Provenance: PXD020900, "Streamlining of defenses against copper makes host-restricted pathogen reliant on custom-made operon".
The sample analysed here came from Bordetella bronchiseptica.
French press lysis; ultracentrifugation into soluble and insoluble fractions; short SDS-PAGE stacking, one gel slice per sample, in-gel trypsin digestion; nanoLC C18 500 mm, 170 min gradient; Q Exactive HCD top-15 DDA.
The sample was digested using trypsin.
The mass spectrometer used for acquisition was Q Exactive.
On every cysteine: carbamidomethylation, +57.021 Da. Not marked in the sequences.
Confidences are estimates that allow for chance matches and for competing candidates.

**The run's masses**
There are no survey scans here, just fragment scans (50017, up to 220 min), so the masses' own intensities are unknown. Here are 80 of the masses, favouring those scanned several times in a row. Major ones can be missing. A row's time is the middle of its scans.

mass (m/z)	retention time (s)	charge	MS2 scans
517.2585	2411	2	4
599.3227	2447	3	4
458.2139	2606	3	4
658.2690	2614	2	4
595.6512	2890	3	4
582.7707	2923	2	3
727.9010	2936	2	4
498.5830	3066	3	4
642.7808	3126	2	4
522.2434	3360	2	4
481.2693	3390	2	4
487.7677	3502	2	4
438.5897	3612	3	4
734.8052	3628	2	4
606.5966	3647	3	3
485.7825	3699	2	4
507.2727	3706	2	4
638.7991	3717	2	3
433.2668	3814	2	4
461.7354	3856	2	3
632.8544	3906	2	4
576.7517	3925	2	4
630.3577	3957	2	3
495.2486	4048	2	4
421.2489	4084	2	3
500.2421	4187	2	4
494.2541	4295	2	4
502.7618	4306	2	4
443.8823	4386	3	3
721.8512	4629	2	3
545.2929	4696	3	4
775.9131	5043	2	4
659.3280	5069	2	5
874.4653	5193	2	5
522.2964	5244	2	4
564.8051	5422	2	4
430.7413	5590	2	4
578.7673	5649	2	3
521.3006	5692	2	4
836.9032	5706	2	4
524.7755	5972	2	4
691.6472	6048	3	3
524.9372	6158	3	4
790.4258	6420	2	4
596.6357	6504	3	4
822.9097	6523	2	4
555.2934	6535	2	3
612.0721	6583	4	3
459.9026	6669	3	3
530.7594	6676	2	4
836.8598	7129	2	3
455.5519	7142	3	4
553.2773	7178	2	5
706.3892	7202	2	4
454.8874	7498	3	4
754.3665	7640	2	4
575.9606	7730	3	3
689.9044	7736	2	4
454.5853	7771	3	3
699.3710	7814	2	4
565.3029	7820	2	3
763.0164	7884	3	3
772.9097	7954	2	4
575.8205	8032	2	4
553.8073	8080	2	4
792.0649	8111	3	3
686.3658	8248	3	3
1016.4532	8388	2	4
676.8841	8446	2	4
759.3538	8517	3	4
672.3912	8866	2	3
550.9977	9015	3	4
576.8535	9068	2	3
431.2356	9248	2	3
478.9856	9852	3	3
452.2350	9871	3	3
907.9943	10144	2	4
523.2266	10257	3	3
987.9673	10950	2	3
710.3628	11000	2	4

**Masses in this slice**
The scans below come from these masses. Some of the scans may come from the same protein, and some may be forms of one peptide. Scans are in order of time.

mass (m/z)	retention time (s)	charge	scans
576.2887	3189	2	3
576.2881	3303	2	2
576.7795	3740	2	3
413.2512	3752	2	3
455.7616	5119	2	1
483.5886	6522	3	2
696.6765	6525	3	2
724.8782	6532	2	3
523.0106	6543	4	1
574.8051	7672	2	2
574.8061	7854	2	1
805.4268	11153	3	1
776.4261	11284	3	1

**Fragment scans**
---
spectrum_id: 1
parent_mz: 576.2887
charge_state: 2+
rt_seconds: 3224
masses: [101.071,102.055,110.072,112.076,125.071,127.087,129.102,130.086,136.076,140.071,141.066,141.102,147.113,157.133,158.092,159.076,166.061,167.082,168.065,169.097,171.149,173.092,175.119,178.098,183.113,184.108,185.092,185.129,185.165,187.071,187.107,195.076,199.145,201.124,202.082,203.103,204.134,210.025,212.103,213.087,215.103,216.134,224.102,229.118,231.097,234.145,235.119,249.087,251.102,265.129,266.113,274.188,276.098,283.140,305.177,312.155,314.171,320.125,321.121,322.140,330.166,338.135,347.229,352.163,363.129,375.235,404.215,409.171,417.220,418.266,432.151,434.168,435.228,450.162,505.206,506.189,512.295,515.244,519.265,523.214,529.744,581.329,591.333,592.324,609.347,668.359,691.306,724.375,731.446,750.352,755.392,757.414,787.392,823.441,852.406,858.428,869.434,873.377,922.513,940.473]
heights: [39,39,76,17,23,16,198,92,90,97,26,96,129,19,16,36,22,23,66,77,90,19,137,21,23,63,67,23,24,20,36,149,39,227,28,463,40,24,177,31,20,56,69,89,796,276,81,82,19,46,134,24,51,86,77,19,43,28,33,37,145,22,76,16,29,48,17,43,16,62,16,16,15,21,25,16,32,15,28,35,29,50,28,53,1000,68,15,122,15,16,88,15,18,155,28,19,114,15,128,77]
Interpreted peaks:
147.113	y1
234.145	y2
347.229	y3
418.266	y4
581.329	y5
668.359	y6
755.392	y7
869.434	y8
940.473	y9
519.265	y10(2+)
212.103	b2
283.140	b3
129.102	y1-H2O
130.086	y1-NH3
216.134	y2-H2O
852.406	y8-NH3
195.076	b2-NH3
265.129	b3-H2O
266.113	b3-NH3
184.108	a2
320.125	SSY-H2O internal
322.140	SYA internal
338.135	SSY internal
409.171	SSYA internal
136.076	Imm-Y
Sequences that fit: {"NPANSSYAISK": "99%"}
From: NAD(P)H-binding protein, PF13460 family (L490_4995, A0ABR4RFM6)
Another precursor seems to contribute: TEVVDPHTVR/2 at m/z 576.81, with y1 175.119, b2 231.097, y2 274.188, b3 330.166, y3 375.235, y4 512.295, y5 609.347, y6 724.375, y7 823.441, y8 922.513

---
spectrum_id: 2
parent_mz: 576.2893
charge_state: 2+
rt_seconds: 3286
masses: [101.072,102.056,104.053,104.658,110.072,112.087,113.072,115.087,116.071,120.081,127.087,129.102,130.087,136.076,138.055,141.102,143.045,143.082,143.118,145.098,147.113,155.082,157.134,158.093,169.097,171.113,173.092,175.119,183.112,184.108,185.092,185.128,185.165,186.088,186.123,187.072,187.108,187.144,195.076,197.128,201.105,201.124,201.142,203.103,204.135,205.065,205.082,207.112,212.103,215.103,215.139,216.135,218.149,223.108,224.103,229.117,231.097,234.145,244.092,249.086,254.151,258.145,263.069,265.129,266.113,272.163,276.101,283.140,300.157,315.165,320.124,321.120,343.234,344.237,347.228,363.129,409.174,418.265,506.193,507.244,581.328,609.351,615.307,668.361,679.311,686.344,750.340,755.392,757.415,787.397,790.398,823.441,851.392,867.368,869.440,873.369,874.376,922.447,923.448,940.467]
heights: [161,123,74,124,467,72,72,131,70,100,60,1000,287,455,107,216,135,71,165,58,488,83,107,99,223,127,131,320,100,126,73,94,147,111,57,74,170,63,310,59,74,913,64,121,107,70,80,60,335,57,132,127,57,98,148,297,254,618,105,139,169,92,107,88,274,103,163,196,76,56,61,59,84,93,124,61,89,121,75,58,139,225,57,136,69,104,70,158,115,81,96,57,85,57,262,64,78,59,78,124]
The same precursor as scan 1. Recurring here: scan 1's y2, y3, y4, y5, y6, y7, y8 and y9.
Interpreted peaks:
147.113	y1
234.145	y2
347.228	y3
418.265	y4
581.328	y5
668.361	y6
755.392	y7
869.440	y8
940.467	y9
212.103	b2
283.140	b3
129.102	y1-H2O
130.087	y1-NH3
216.135	y2-H2O
923.448	y9-NH3
195.076	b2-NH3
265.129	b3-H2O
266.113	b3-NH3
184.108	a2
409.174	SSYA internal
136.076	Imm-Y
Sequences that fit: {"NPANSSYAISK": "99%"}
From: NAD(P)H-binding protein, PF13460 family (L490_4995, A0ABR4RFM6)

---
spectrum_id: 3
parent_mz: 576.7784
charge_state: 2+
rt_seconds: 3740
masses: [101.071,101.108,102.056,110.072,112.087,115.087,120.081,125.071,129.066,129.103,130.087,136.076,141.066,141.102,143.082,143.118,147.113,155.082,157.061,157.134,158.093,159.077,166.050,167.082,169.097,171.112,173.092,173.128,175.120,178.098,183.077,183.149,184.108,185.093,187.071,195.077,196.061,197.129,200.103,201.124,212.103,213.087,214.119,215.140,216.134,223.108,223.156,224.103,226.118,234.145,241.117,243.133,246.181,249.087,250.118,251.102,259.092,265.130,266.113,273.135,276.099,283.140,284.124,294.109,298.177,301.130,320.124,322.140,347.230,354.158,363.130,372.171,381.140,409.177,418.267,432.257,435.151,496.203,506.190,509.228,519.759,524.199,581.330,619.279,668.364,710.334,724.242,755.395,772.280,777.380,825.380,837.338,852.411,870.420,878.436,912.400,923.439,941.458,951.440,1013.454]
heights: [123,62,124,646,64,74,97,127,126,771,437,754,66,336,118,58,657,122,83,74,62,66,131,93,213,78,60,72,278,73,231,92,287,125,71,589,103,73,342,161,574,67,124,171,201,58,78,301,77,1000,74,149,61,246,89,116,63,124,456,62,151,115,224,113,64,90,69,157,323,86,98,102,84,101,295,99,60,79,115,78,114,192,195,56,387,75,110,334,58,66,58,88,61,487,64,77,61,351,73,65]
Against scan 2, the neutral mass is about 0.98 Da heavier. Recurring here: scan 2's b3, y1, y2, y3, y4, y5, y6 and y7. Moved by the same mass: that scan's y8 to 870.420, y9 to 941.458.
Interpreted peaks:
147.113	y1
234.145	y2
347.230	y3
418.267	y4
581.330	y5
668.364	y6
755.395	y7
870.420	y8
941.458	y9
519.759	y10(2+)
212.103	b2
283.140	b3
129.103	y1-H2O
130.087	y1-NH3
216.134	y2-H2O
852.411	y8-H2O
195.077	b2-NH3
265.130	b3-H2O
266.113	b3-NH3
381.140	b4-NH3
184.108	a2
141.102	PA-CO internal
159.077	AN(deam)-CO internal
169.097	PA internal
173.128	IS-CO internal
187.071	AN(deam) internal
201.124	IS internal
223.108	SY-CO internal
251.102	SY internal
284.124	PAN(deam) internal
322.140	SYA internal
101.108	Imm-K
136.076	Imm-Y
Sequences that fit: {"NPAN(deam)SSYAISK": "99%"}
From: NAD(P)H-binding protein, PF13460 family (L490_4995, A0ABR4RFM6)

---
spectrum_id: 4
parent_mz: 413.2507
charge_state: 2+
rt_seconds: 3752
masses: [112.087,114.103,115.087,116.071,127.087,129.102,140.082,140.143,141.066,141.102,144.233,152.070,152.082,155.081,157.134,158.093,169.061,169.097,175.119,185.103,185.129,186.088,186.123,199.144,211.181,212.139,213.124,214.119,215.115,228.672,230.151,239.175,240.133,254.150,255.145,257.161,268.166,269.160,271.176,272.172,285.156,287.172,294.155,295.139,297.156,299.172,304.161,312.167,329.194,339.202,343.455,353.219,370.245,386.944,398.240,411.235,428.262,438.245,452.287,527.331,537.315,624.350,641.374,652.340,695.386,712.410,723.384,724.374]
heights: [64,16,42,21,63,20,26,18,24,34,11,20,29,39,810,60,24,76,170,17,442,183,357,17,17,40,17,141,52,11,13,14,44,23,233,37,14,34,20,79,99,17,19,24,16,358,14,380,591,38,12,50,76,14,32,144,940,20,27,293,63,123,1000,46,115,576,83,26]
Interpreted peaks:
175.119	y1
272.172	y2
329.194	y3
428.262	y4
527.331	y5
641.374	y6
712.410	y7
185.129	b2
299.172	b3
398.240	b4
158.093	y1-NH3
255.145	y2-NH3
312.167	y3-NH3
411.235	y4-NH3
624.350	y6-NH3
695.386	y7-NH3
157.134	a2
271.176	a3
370.245	a4
127.087	GP-CO internal
155.081	GP internal
186.088	AN internal
186.123	NV-CO internal
199.144	VV internal
214.119	NV internal
254.150	VGP internal
285.156	ANV internal
353.219	VVGP internal
112.087	Imm-R-NH3
Sequences that fit: {"LANVVGPR": "99%"}
From: NAD(P)H-binding protein, PF13460 family (L490_4995, A0ABR4RFM6)

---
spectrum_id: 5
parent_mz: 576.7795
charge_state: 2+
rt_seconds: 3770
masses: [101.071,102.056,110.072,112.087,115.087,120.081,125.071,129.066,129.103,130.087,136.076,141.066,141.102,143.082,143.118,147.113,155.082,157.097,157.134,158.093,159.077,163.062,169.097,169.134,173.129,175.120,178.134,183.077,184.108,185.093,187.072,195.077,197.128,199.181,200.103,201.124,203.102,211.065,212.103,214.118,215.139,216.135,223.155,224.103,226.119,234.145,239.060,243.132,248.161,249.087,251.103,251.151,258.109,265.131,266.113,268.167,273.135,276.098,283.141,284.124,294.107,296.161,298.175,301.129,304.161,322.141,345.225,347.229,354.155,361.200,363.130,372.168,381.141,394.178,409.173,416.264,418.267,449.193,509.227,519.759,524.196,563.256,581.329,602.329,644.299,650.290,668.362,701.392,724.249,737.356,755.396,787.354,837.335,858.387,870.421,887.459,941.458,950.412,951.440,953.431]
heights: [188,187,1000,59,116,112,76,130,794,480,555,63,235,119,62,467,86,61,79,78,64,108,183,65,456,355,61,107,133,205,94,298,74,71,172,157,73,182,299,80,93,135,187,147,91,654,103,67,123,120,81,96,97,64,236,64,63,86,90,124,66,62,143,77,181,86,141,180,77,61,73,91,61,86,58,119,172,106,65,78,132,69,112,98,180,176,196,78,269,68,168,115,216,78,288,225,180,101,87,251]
Same precursor as scan 3. Recurring here: that scan's y3, y4, y5, y6, y7, y8, y9 and y10(2+).
Interpreted peaks:
147.113	y1
234.145	y2
347.229	y3
418.267	y4
581.329	y5
668.362	y6
755.396	y7
870.421	y8
941.458	y9
519.759	y10(2+)
212.103	b2
283.141	b3
129.103	y1-H2O
130.087	y1-NH3
216.135	y2-H2O
195.077	b2-NH3
265.131	b3-H2O
266.113	b3-NH3
381.141	b4-NH3
184.108	a2
284.124	PAN(deam) internal
322.141	SYA internal
409.173	SSYA internal
136.076	Imm-Y
Sequences that fit: {"NPAN(deam)SSYAISK": "99%"}
From: NAD(P)H-binding protein, PF13460 family (L490_4995, A0ABR4RFM6)

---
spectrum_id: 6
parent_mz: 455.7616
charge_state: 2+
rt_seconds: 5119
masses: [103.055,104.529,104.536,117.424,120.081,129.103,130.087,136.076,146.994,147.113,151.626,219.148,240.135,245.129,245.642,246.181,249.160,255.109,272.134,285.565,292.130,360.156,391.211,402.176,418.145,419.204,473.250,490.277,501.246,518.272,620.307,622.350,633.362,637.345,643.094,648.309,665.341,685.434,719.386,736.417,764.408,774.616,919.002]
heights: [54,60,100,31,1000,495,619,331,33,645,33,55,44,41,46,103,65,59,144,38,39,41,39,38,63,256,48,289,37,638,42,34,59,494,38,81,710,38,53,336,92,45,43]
Interpreted peaks:
147.113	y1
246.181	y2
272.134	b2
419.204	b3
518.272	b4
665.341	b5
764.408	b6
129.103	y1-H2O
130.087	y1-NH3
255.109	b2-NH3
402.176	b3-NH3
501.246	b4-NH3
648.309	b5-NH3
391.211	a3
490.277	a4
637.345	a5
736.417	a6
120.081	Imm-F
Sequences that fit: {"RDFVFVK": "99%"}
From: NAD(P)H-binding protein, PF13460 family (L490_4995, A0ABR4RFM6)

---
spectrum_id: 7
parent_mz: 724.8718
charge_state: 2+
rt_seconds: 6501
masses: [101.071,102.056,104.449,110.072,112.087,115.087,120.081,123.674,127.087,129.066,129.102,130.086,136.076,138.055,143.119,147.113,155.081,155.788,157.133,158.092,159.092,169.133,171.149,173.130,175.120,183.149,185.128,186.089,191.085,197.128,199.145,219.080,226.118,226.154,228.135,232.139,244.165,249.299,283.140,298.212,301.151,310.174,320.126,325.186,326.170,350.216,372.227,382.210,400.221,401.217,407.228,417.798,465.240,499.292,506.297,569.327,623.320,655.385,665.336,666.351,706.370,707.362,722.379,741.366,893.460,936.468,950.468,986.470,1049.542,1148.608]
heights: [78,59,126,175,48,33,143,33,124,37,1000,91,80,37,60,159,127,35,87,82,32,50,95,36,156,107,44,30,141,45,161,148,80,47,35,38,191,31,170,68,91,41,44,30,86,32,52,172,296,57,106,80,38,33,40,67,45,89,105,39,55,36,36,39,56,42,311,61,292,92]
Interpreted peaks:
175.120	y1
232.139	y2
665.336	y6
893.460	y8
950.468	y9
1049.542	y10
1148.608	y11
301.151	b3
400.221	b4
499.292	b5
158.092	y1-NH3
283.140	b3-H2O
382.210	b4-H2O
372.227	a4
112.087	Imm-R-NH3
120.081	Imm-F
Sequences that fit: {"GDKVVGIDNFATGR": "90%"}
From: NAD(P)H-binding protein, PF13460 family (L490_4995, A0ABR4RFM6)

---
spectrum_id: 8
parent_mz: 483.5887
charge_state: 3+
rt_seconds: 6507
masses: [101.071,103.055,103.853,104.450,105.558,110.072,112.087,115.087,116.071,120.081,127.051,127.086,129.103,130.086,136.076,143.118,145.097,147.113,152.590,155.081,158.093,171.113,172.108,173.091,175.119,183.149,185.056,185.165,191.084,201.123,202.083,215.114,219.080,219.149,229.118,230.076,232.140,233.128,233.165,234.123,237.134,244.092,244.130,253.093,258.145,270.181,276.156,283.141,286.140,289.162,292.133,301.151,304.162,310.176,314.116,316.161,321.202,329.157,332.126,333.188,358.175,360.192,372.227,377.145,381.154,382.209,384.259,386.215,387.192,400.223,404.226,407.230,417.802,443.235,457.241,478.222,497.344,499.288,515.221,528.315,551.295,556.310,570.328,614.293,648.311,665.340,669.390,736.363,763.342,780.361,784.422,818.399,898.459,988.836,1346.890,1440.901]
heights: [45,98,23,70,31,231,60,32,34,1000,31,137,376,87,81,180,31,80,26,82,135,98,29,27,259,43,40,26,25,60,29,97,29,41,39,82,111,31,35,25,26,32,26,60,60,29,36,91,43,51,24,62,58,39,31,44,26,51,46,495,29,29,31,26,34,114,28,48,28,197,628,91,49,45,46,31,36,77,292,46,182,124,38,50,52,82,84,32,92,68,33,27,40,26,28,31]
The same neutral mass as scan 7, in a different charge state and at about the same time. Recurring here: scan 7's b3, b4, b5, y1, y2 and y6.
Interpreted peaks:
175.119	y1
232.140	y2
333.188	y3
404.226	y4
551.295	y5
665.340	y6
780.361	y7
301.151	b3
400.223	b4
499.288	b5
556.310	b6
669.390	b7
784.422	b8
898.459	b9
158.093	y1-NH3
215.114	y2-NH3
316.161	y3-NH3
386.215	y4-H2O
648.311	y6-NH3
763.342	y7-NH3
283.141	b3-H2O
382.209	b4-H2O
372.227	a4
528.315	a6
143.118	GI-CO internal
145.097	AT-CO internal
155.081	AT-H2O internal
171.113	GI internal
173.091	AT internal
201.123	ID-CO internal
202.083	DN-CO internal
229.118	ID internal
230.076	DN internal
244.130	DK internal
270.181	VGI internal
286.140	GID internal
377.145	DNF internal
384.259	KVVG internal
112.087	Imm-R-NH3
120.081	Imm-F
Sequences that fit: {"GDKVVGIDNFATGR": "99%"}
From: NAD(P)H-binding protein, PF13460 family (L490_4995, A0ABR4RFM6)

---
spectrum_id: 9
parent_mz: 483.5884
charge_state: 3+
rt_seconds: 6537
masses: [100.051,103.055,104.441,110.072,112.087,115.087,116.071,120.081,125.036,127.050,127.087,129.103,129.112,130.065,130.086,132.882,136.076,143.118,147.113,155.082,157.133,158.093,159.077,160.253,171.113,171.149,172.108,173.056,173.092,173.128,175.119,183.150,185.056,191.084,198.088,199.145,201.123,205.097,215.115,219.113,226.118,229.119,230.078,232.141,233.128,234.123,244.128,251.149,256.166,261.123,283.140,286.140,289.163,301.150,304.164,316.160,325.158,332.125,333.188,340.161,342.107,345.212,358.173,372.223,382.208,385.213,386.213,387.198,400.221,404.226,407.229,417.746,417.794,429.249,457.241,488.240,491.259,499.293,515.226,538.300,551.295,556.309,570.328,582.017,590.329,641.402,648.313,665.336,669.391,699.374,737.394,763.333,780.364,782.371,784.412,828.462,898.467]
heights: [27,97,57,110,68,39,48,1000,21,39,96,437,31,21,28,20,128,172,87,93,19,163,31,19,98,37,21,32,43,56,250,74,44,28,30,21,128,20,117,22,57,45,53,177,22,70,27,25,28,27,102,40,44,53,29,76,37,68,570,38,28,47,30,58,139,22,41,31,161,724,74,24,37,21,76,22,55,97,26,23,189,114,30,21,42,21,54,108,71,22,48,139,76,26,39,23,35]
The same precursor as scan 8. Shared peaks include scan 8's b9, y1, y2, y3, y4, y5, y6 and y7.
Interpreted peaks:
175.119	y1
232.141	y2
333.188	y3
404.226	y4
551.295	y5
665.336	y6
780.364	y7
173.056	b2
301.150	b3
400.221	b4
499.293	b5
556.309	b6
669.391	b7
898.467	b9
158.093	y1-NH3
215.115	y2-NH3
316.160	y3-NH3
386.213	y4-H2O
387.198	y4-NH3
648.313	y6-NH3
763.333	y7-NH3
283.140	b3-H2O
382.208	b4-H2O
538.300	b6-H2O
372.223	a4
641.402	a7
143.118	GI-CO internal
155.082	AT-H2O internal
159.077	TG internal
171.113	GI internal
171.149	VV-CO internal
173.092	AT internal
199.145	VV internal
201.123	ID-CO internal
219.113	FA internal
229.119	ID internal
230.078	DN internal
244.128	DK internal
256.166	VVG internal
286.140	GID internal
112.087	Imm-R-NH3
120.081	Imm-F
129.112	Imm-R
Sequences that fit: {"GDKVVGIDNFATGR": "99%"}
From: NAD(P)H-binding protein, PF13460 family (L490_4995, A0ABR4RFM6)

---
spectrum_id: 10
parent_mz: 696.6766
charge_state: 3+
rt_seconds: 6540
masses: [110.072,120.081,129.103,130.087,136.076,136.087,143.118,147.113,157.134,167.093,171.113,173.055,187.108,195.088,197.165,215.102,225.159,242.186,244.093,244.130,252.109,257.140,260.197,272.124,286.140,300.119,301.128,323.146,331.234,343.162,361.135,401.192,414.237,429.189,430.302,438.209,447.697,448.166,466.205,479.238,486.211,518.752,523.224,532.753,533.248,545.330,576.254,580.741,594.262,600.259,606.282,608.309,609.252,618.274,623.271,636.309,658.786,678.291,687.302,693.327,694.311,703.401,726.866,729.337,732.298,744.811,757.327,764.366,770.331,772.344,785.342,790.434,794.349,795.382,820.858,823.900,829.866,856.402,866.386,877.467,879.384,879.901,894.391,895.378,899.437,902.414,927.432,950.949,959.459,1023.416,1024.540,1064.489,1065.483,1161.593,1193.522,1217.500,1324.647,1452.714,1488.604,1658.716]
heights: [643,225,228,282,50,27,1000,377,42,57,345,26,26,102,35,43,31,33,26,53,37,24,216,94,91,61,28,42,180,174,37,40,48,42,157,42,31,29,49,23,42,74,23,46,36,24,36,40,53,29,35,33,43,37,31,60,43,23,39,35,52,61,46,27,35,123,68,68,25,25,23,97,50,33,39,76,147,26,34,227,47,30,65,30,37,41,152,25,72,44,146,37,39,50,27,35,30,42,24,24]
Interpreted peaks:
147.113	y1
260.197	y2
331.234	y3
430.302	y4
545.330	y5
703.401	y7
790.434	y8
877.467	y9
1024.540	y10
1161.593	y11
1324.647	y12
1452.714	y14
726.866	y14(2+)
795.382	y15(2+)
823.900	y16(2+)
959.459	y19(2+)
171.113	b2
286.140	b3
343.162	b4
636.309	b7
693.327	b8
764.366	b9
927.432	b10
1064.489	b11
532.753	b11(2+)
606.282	b12(2+)
772.344	b16(2+)
1658.716	b17
829.866	b17(2+)
129.103	y1-H2O
130.087	y1-NH3
242.186	y2-H2O
950.949	y19-NH3(2+)
820.858	b17-H2O(2+)
143.118	a2
899.437	a10
167.093	GH-CO internal
173.055	DG internal
187.108	VD-CO internal
195.088	GH internal
215.102	VD internal
252.109	GHG internal
272.124	VDG internal
301.128	YH internal
323.146	GHGA internal
361.135	SGTD internal
429.189	HGAY internal
110.072	Imm-H
120.081	Imm-F
136.076	Imm-Y
Sequences that fit: {"AVDGVGHGAYHFSSGTDVAIK": "99%"}
From: NAD(P)H-binding protein, PF13460 family (L490_4995, A0ABR4RFM6)

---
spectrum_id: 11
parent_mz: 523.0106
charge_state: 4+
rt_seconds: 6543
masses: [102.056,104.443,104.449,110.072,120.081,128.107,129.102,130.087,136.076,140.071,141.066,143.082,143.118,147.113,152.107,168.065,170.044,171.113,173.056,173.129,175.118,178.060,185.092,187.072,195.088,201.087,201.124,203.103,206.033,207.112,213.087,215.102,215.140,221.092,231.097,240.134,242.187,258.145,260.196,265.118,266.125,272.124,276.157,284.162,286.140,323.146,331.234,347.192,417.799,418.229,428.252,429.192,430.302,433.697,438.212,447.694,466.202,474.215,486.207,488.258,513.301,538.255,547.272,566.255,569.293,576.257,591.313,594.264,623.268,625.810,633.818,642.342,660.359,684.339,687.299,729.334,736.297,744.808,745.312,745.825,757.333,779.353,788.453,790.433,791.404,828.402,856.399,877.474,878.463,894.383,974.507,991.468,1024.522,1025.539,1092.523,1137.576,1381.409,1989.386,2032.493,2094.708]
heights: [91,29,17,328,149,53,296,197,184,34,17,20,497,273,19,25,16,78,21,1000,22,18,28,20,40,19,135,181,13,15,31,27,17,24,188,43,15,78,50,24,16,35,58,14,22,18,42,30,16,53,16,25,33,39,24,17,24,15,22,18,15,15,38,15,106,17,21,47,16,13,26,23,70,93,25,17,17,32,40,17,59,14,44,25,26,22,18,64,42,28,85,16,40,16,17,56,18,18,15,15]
Interpreted peaks:
147.113	y1
260.196	y2
331.234	y3
430.302	y4
790.433	y8
877.474	y9
1024.522	y10
171.113	b2
286.140	b3
129.102	y1-H2O
130.087	y1-NH3
242.187	y2-H2O
143.118	a2
258.145	a3
266.125	HGA internal
272.124	VDG internal
323.146	GHGA internal
429.192	HGAY internal
110.072	Imm-H
120.081	Imm-F
136.076	Imm-Y
Sequences that fit: {"AVDGVGHGAYHFSSGTDVAIK picked at isotope +1": "90%"}
From: NAD(P)H-binding protein, PF13460 family (L490_4995, A0ABR4RFM6)

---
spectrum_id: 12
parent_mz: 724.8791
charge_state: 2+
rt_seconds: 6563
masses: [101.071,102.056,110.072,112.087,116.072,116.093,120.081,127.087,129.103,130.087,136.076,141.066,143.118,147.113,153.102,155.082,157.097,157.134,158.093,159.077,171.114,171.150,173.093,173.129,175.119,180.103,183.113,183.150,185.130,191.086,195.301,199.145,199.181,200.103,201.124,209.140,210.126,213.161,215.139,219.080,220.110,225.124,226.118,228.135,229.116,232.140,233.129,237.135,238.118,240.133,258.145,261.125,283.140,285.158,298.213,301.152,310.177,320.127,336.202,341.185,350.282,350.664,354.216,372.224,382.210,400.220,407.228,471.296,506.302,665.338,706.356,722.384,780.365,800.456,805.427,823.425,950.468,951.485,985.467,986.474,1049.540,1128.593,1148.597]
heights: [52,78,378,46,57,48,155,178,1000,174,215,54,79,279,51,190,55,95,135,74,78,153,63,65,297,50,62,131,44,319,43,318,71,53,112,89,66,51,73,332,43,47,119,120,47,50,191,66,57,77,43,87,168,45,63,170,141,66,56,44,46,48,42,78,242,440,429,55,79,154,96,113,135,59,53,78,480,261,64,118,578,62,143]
Same neutral mass as scan 9, in a different charge state and at about the same time. Shared peaks include that scan's b3, b4, y1, y2, y6 and y7.
Interpreted peaks:
175.119	y1
232.140	y2
665.338	y6
780.365	y7
950.468	y9
1049.540	y10
301.152	b3
400.220	b4
158.093	y1-NH3
283.140	b3-H2O
382.210	b4-H2O
372.224	a4
112.087	Imm-R-NH3
120.081	Imm-F
Sequences that fit: {"GDKVVGIDNFATGR": "99%"}
From: NAD(P)H-binding protein, PF13460 family (L490_4995, A0ABR4RFM6)

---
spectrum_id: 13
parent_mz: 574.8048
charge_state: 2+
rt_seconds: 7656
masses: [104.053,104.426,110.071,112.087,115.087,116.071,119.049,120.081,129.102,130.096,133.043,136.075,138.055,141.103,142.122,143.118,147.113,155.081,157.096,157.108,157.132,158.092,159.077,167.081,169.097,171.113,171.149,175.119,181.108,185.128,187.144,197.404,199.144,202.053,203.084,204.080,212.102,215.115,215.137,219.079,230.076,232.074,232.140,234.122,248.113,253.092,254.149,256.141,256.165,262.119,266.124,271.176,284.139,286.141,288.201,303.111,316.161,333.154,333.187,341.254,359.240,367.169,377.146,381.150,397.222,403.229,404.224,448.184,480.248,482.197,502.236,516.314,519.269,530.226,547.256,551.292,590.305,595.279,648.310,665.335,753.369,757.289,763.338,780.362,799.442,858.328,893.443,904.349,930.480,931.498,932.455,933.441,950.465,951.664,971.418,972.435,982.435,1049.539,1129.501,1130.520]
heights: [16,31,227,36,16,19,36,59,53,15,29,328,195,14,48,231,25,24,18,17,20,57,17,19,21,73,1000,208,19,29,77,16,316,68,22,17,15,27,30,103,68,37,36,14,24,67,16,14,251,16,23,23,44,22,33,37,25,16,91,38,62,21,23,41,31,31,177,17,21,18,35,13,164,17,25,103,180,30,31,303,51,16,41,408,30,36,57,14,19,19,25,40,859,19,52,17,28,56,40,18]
Compared with scan 7, this peptide measures about 300.13 Da lighter. Shared peaks include that scan's y1, y2, y6, y8, y9 and y10.
Interpreted peaks:
175.119	y1
232.140	y2
333.187	y3
404.224	y4
551.292	y5
665.335	y6
780.362	y7
893.443	y8
950.465	y9
1049.539	y10
199.144	b2
256.165	b3
157.108	y1-H2O
158.092	y1-NH3
215.115	y2-NH3
316.161	y3-NH3
648.310	y6-NH3
763.338	y7-NH3
932.455	y9-H2O
933.441	y9-NH3
171.149	a2
129.102	VG-CO internal
143.118	GI-CO internal
157.096	VG internal
159.077	TG internal
171.113	GI internal
230.076	DN internal
234.122	NF-CO internal
262.119	NF internal
286.141	GID internal
333.154	NFA internal
377.146	DNF internal
448.184	DNFA internal
112.087	Imm-R-NH3
120.081	Imm-F
Sequences that fit: {"VVGIDNFATGR": "99%"}
From: NAD(P)H-binding protein, PF13460 family (L490_4995, A0ABR4RFM6)
Another precursor seems to contribute: ITGAHDFNDYACALR/3 at m/z 575.27, with b2 215.137, y2 288.201, y3 359.240, y4 519.269, y5 590.305, b6 595.279, y6 753.369, b9 971.418, y8 982.435, y9 1129.501

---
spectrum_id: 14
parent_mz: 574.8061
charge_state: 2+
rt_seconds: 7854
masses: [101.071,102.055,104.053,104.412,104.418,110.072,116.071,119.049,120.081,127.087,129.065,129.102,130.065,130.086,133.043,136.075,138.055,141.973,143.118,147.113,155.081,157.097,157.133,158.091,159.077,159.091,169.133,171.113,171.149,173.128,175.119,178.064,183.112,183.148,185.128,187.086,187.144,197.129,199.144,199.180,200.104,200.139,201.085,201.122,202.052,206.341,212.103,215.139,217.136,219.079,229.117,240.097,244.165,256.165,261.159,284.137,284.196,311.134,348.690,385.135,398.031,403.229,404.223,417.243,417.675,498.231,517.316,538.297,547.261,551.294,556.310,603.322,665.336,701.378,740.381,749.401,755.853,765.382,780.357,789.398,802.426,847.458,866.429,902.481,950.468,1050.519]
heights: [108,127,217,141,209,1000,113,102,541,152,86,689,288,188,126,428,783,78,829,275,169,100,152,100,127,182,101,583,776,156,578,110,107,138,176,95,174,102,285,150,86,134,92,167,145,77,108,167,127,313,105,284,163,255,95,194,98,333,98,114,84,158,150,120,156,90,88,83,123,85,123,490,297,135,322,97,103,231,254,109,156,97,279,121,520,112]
Same precursor as scan 13, but 3 min later. Shared peaks include that scan's b2, b3, y1, y4, y5, y6, y7 and y9.
Interpreted peaks:
175.119	y1
404.223	y4
551.294	y5
665.336	y6
780.357	y7
950.468	y9
199.144	b2
256.165	b3
158.091	y1-NH3
171.149	a2
120.081	Imm-F
Sequences that fit: {"VVGIDNFATGR": "99%"}
From: NAD(P)H-binding protein, PF13460 family (L490_4995, A0ABR4RFM6)

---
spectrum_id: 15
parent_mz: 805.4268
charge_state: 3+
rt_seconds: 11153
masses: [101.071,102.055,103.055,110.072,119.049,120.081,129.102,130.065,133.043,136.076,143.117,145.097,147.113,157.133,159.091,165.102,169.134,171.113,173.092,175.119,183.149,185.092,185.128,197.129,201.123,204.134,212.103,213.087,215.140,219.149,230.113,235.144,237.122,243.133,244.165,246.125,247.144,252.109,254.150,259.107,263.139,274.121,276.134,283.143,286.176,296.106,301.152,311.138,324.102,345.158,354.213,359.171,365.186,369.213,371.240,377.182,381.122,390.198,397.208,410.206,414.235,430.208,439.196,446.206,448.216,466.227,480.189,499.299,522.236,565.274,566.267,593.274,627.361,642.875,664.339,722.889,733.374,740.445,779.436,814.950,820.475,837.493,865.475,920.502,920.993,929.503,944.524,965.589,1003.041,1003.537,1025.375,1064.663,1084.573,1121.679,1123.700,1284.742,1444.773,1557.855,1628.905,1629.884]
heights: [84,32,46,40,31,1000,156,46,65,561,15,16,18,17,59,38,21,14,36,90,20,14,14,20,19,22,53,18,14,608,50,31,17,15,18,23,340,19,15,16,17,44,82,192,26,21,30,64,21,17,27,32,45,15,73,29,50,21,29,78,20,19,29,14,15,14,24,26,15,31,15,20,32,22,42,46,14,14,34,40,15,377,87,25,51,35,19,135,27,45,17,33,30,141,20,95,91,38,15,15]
Interpreted peaks:
175.119	y1
371.240	y3
499.299	y4
627.361	y5
740.445	y6
837.493	y7
965.589	y8
1064.663	y9
1121.679	y10
1284.742	y11
642.875	y11(2+)
1444.773	y12
722.889	y12(2+)
1557.855	y13
779.436	y13(2+)
1628.905	y14
814.950	y14(2+)
865.475	y15(2+)
929.503	y16(2+)
1003.041	y17(2+)
1084.573	y18(2+)
247.144	b2
410.206	b3
354.213	y3-NH3
820.475	y7-NH3
920.502	y16-H2O(2+)
920.993	y16-NH3(2+)
219.149	a2
145.097	TA-CO internal
157.133	AL-CO internal
169.134	PV-CO internal
173.092	TA internal
185.128	AL internal
197.129	PV internal
212.103	QT-H2O internal
230.113	QT internal
235.144	VY-CO internal
246.125	LC-CO internal
263.139	VY internal
274.121	LC internal
276.134	FQ internal
283.143	YF-CO internal
286.176	TAL internal
296.106	CY-CO internal
301.152	QTA internal
311.138	YF internal
324.102	CY internal
345.158	ALC internal
359.171	FQT-H2O internal
377.182	FQT internal
381.122	CYG internal
414.235	QTAL internal
439.196	YFQ internal
446.206	TALC internal
448.216	FQTA internal
480.189	CYGV internal
101.071	Imm-Q
120.081	Imm-F
133.043	Imm-C(cam)
136.076	Imm-Y
1003.537	y17(2+) isotope
Sequences that fit: {"FVYFQTALCYGVKPIQQPVR": "99%"}
From: NAD(P)H-binding protein, PF13460 family (L490_4995, A0ABR4RFM6)

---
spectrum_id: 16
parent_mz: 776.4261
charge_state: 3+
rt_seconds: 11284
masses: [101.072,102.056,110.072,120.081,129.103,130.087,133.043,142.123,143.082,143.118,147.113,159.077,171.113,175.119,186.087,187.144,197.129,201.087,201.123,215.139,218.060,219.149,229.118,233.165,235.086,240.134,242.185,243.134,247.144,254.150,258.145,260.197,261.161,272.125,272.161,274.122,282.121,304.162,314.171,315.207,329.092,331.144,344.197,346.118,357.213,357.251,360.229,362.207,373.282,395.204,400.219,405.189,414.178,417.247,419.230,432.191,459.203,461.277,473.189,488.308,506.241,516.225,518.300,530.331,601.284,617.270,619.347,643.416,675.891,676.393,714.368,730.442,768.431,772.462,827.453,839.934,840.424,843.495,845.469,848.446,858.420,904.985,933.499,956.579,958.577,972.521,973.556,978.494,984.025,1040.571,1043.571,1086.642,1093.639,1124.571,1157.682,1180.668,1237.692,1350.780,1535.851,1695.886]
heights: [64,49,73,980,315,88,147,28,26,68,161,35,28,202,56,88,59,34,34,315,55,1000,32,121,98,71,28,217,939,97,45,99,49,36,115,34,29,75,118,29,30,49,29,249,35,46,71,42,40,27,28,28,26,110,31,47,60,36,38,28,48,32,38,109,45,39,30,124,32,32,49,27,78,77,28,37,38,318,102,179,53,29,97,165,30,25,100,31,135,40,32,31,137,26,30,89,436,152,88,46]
Interpreted peaks:
175.119	y1
304.162	y2
417.247	y3
530.331	y4
643.416	y5
772.462	y6
843.495	y7
956.579	y8
1093.639	y9
1180.668	y10
1237.692	y11
619.347	y11(2+)
1350.780	y12
675.891	y12(2+)
1535.851	y14
768.431	y14(2+)
1695.886	y15
904.985	y16(2+)
933.499	y17(2+)
984.025	y18(2+)
1040.571	y19(2+)
247.144	b2
360.229	b3
461.277	b4
518.300	b5
400.219	y3-NH3
839.934	y15-NH3(2+)
219.149	a2
143.118	GI-CO internal
159.077	TG internal
171.113	GI internal
186.087	GQ internal
187.144	IT-CO internal
197.129	IT-H2O internal
201.087	AE internal
215.139	IT internal
218.060	CG internal
233.165	FI-CO internal
240.134	IGS-H2O internal
243.134	EL internal
254.150	ITG-H2O internal
258.145	IGS internal
261.161	FI internal
272.161	ITG internal
274.122	IC internal
282.121	GSH internal
314.171	IAE internal
331.144	GIC internal
344.197	FIT-H2O internal
346.118	CGQ internal
362.207	FIT internal
395.204	IGSH internal
419.230	FITG internal
432.191	TGIC internal
459.203	ICGQ internal
101.072	Imm-Q
102.056	Imm-E
110.072	Imm-H
120.081	Imm-F
133.043	Imm-C(cam)
676.393	y12(2+) isotope
Sequences that fit: {"VFITGICGQIGSHIAELLLER picked at isotope +1": "99%"}
From: NAD(P)H-binding protein, PF13460 family (L490_4995, A0ABR4RFM6)

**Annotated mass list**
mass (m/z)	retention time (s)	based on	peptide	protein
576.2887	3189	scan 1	NPANSSYAISK	NAD(P)H-binding protein, PF13460 family (A0ABR4RFM6)
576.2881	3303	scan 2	NPANSSYAISK	NAD(P)H-binding protein, PF13460 family (A0ABR4RFM6)
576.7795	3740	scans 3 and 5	NPAN(deam)SSYAISK	NAD(P)H-binding protein, PF13460 family (A0ABR4RFM6)
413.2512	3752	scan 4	LANVVGPR	NAD(P)H-binding protein, PF13460 family (A0ABR4RFM6)
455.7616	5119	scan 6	RDFVFVK	NAD(P)H-binding protein, PF13460 family (A0ABR4RFM6)
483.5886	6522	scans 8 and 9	GDKVVGIDNFATGR	NAD(P)H-binding protein, PF13460 family (A0ABR4RFM6)
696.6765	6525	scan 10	AVDGVGHGAYHFSSGTDVAIK	NAD(P)H-binding protein, PF13460 family (A0ABR4RFM6)
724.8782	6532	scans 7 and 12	GDKVVGIDNFATGR	NAD(P)H-binding protein, PF13460 family (A0ABR4RFM6)
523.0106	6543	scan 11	AVDGVGHGAYHFSSGTDVAIK picked at isotope +1	NAD(P)H-binding protein, PF13460 family (A0ABR4RFM6)
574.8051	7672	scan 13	VVGIDNFATGR	NAD(P)H-binding protein, PF13460 family (A0ABR4RFM6)
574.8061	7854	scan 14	VVGIDNFATGR	NAD(P)H-binding protein, PF13460 family (A0ABR4RFM6)
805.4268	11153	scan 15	FVYFQTALCYGVKPIQQPVR	NAD(P)H-binding protein, PF13460 family (A0ABR4RFM6)
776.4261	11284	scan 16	VFITGICGQIGSHIAELLLER picked at isotope +1	NAD(P)H-binding protein, PF13460 family (A0ABR4RFM6)

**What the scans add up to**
- Scans 1, 2, 3, 4, 5, 6, 7, 8, 9, 10, 11, 12, 13, 14, 15 and 16: 8 peptides of NAD(P)H-binding protein, PF13460 family (L490_4995, A0ABR4RFM6). These scans cover residues 4-38, 112-131, 137-147, 166-173, 199-205 and 214-234 of its 313 residues.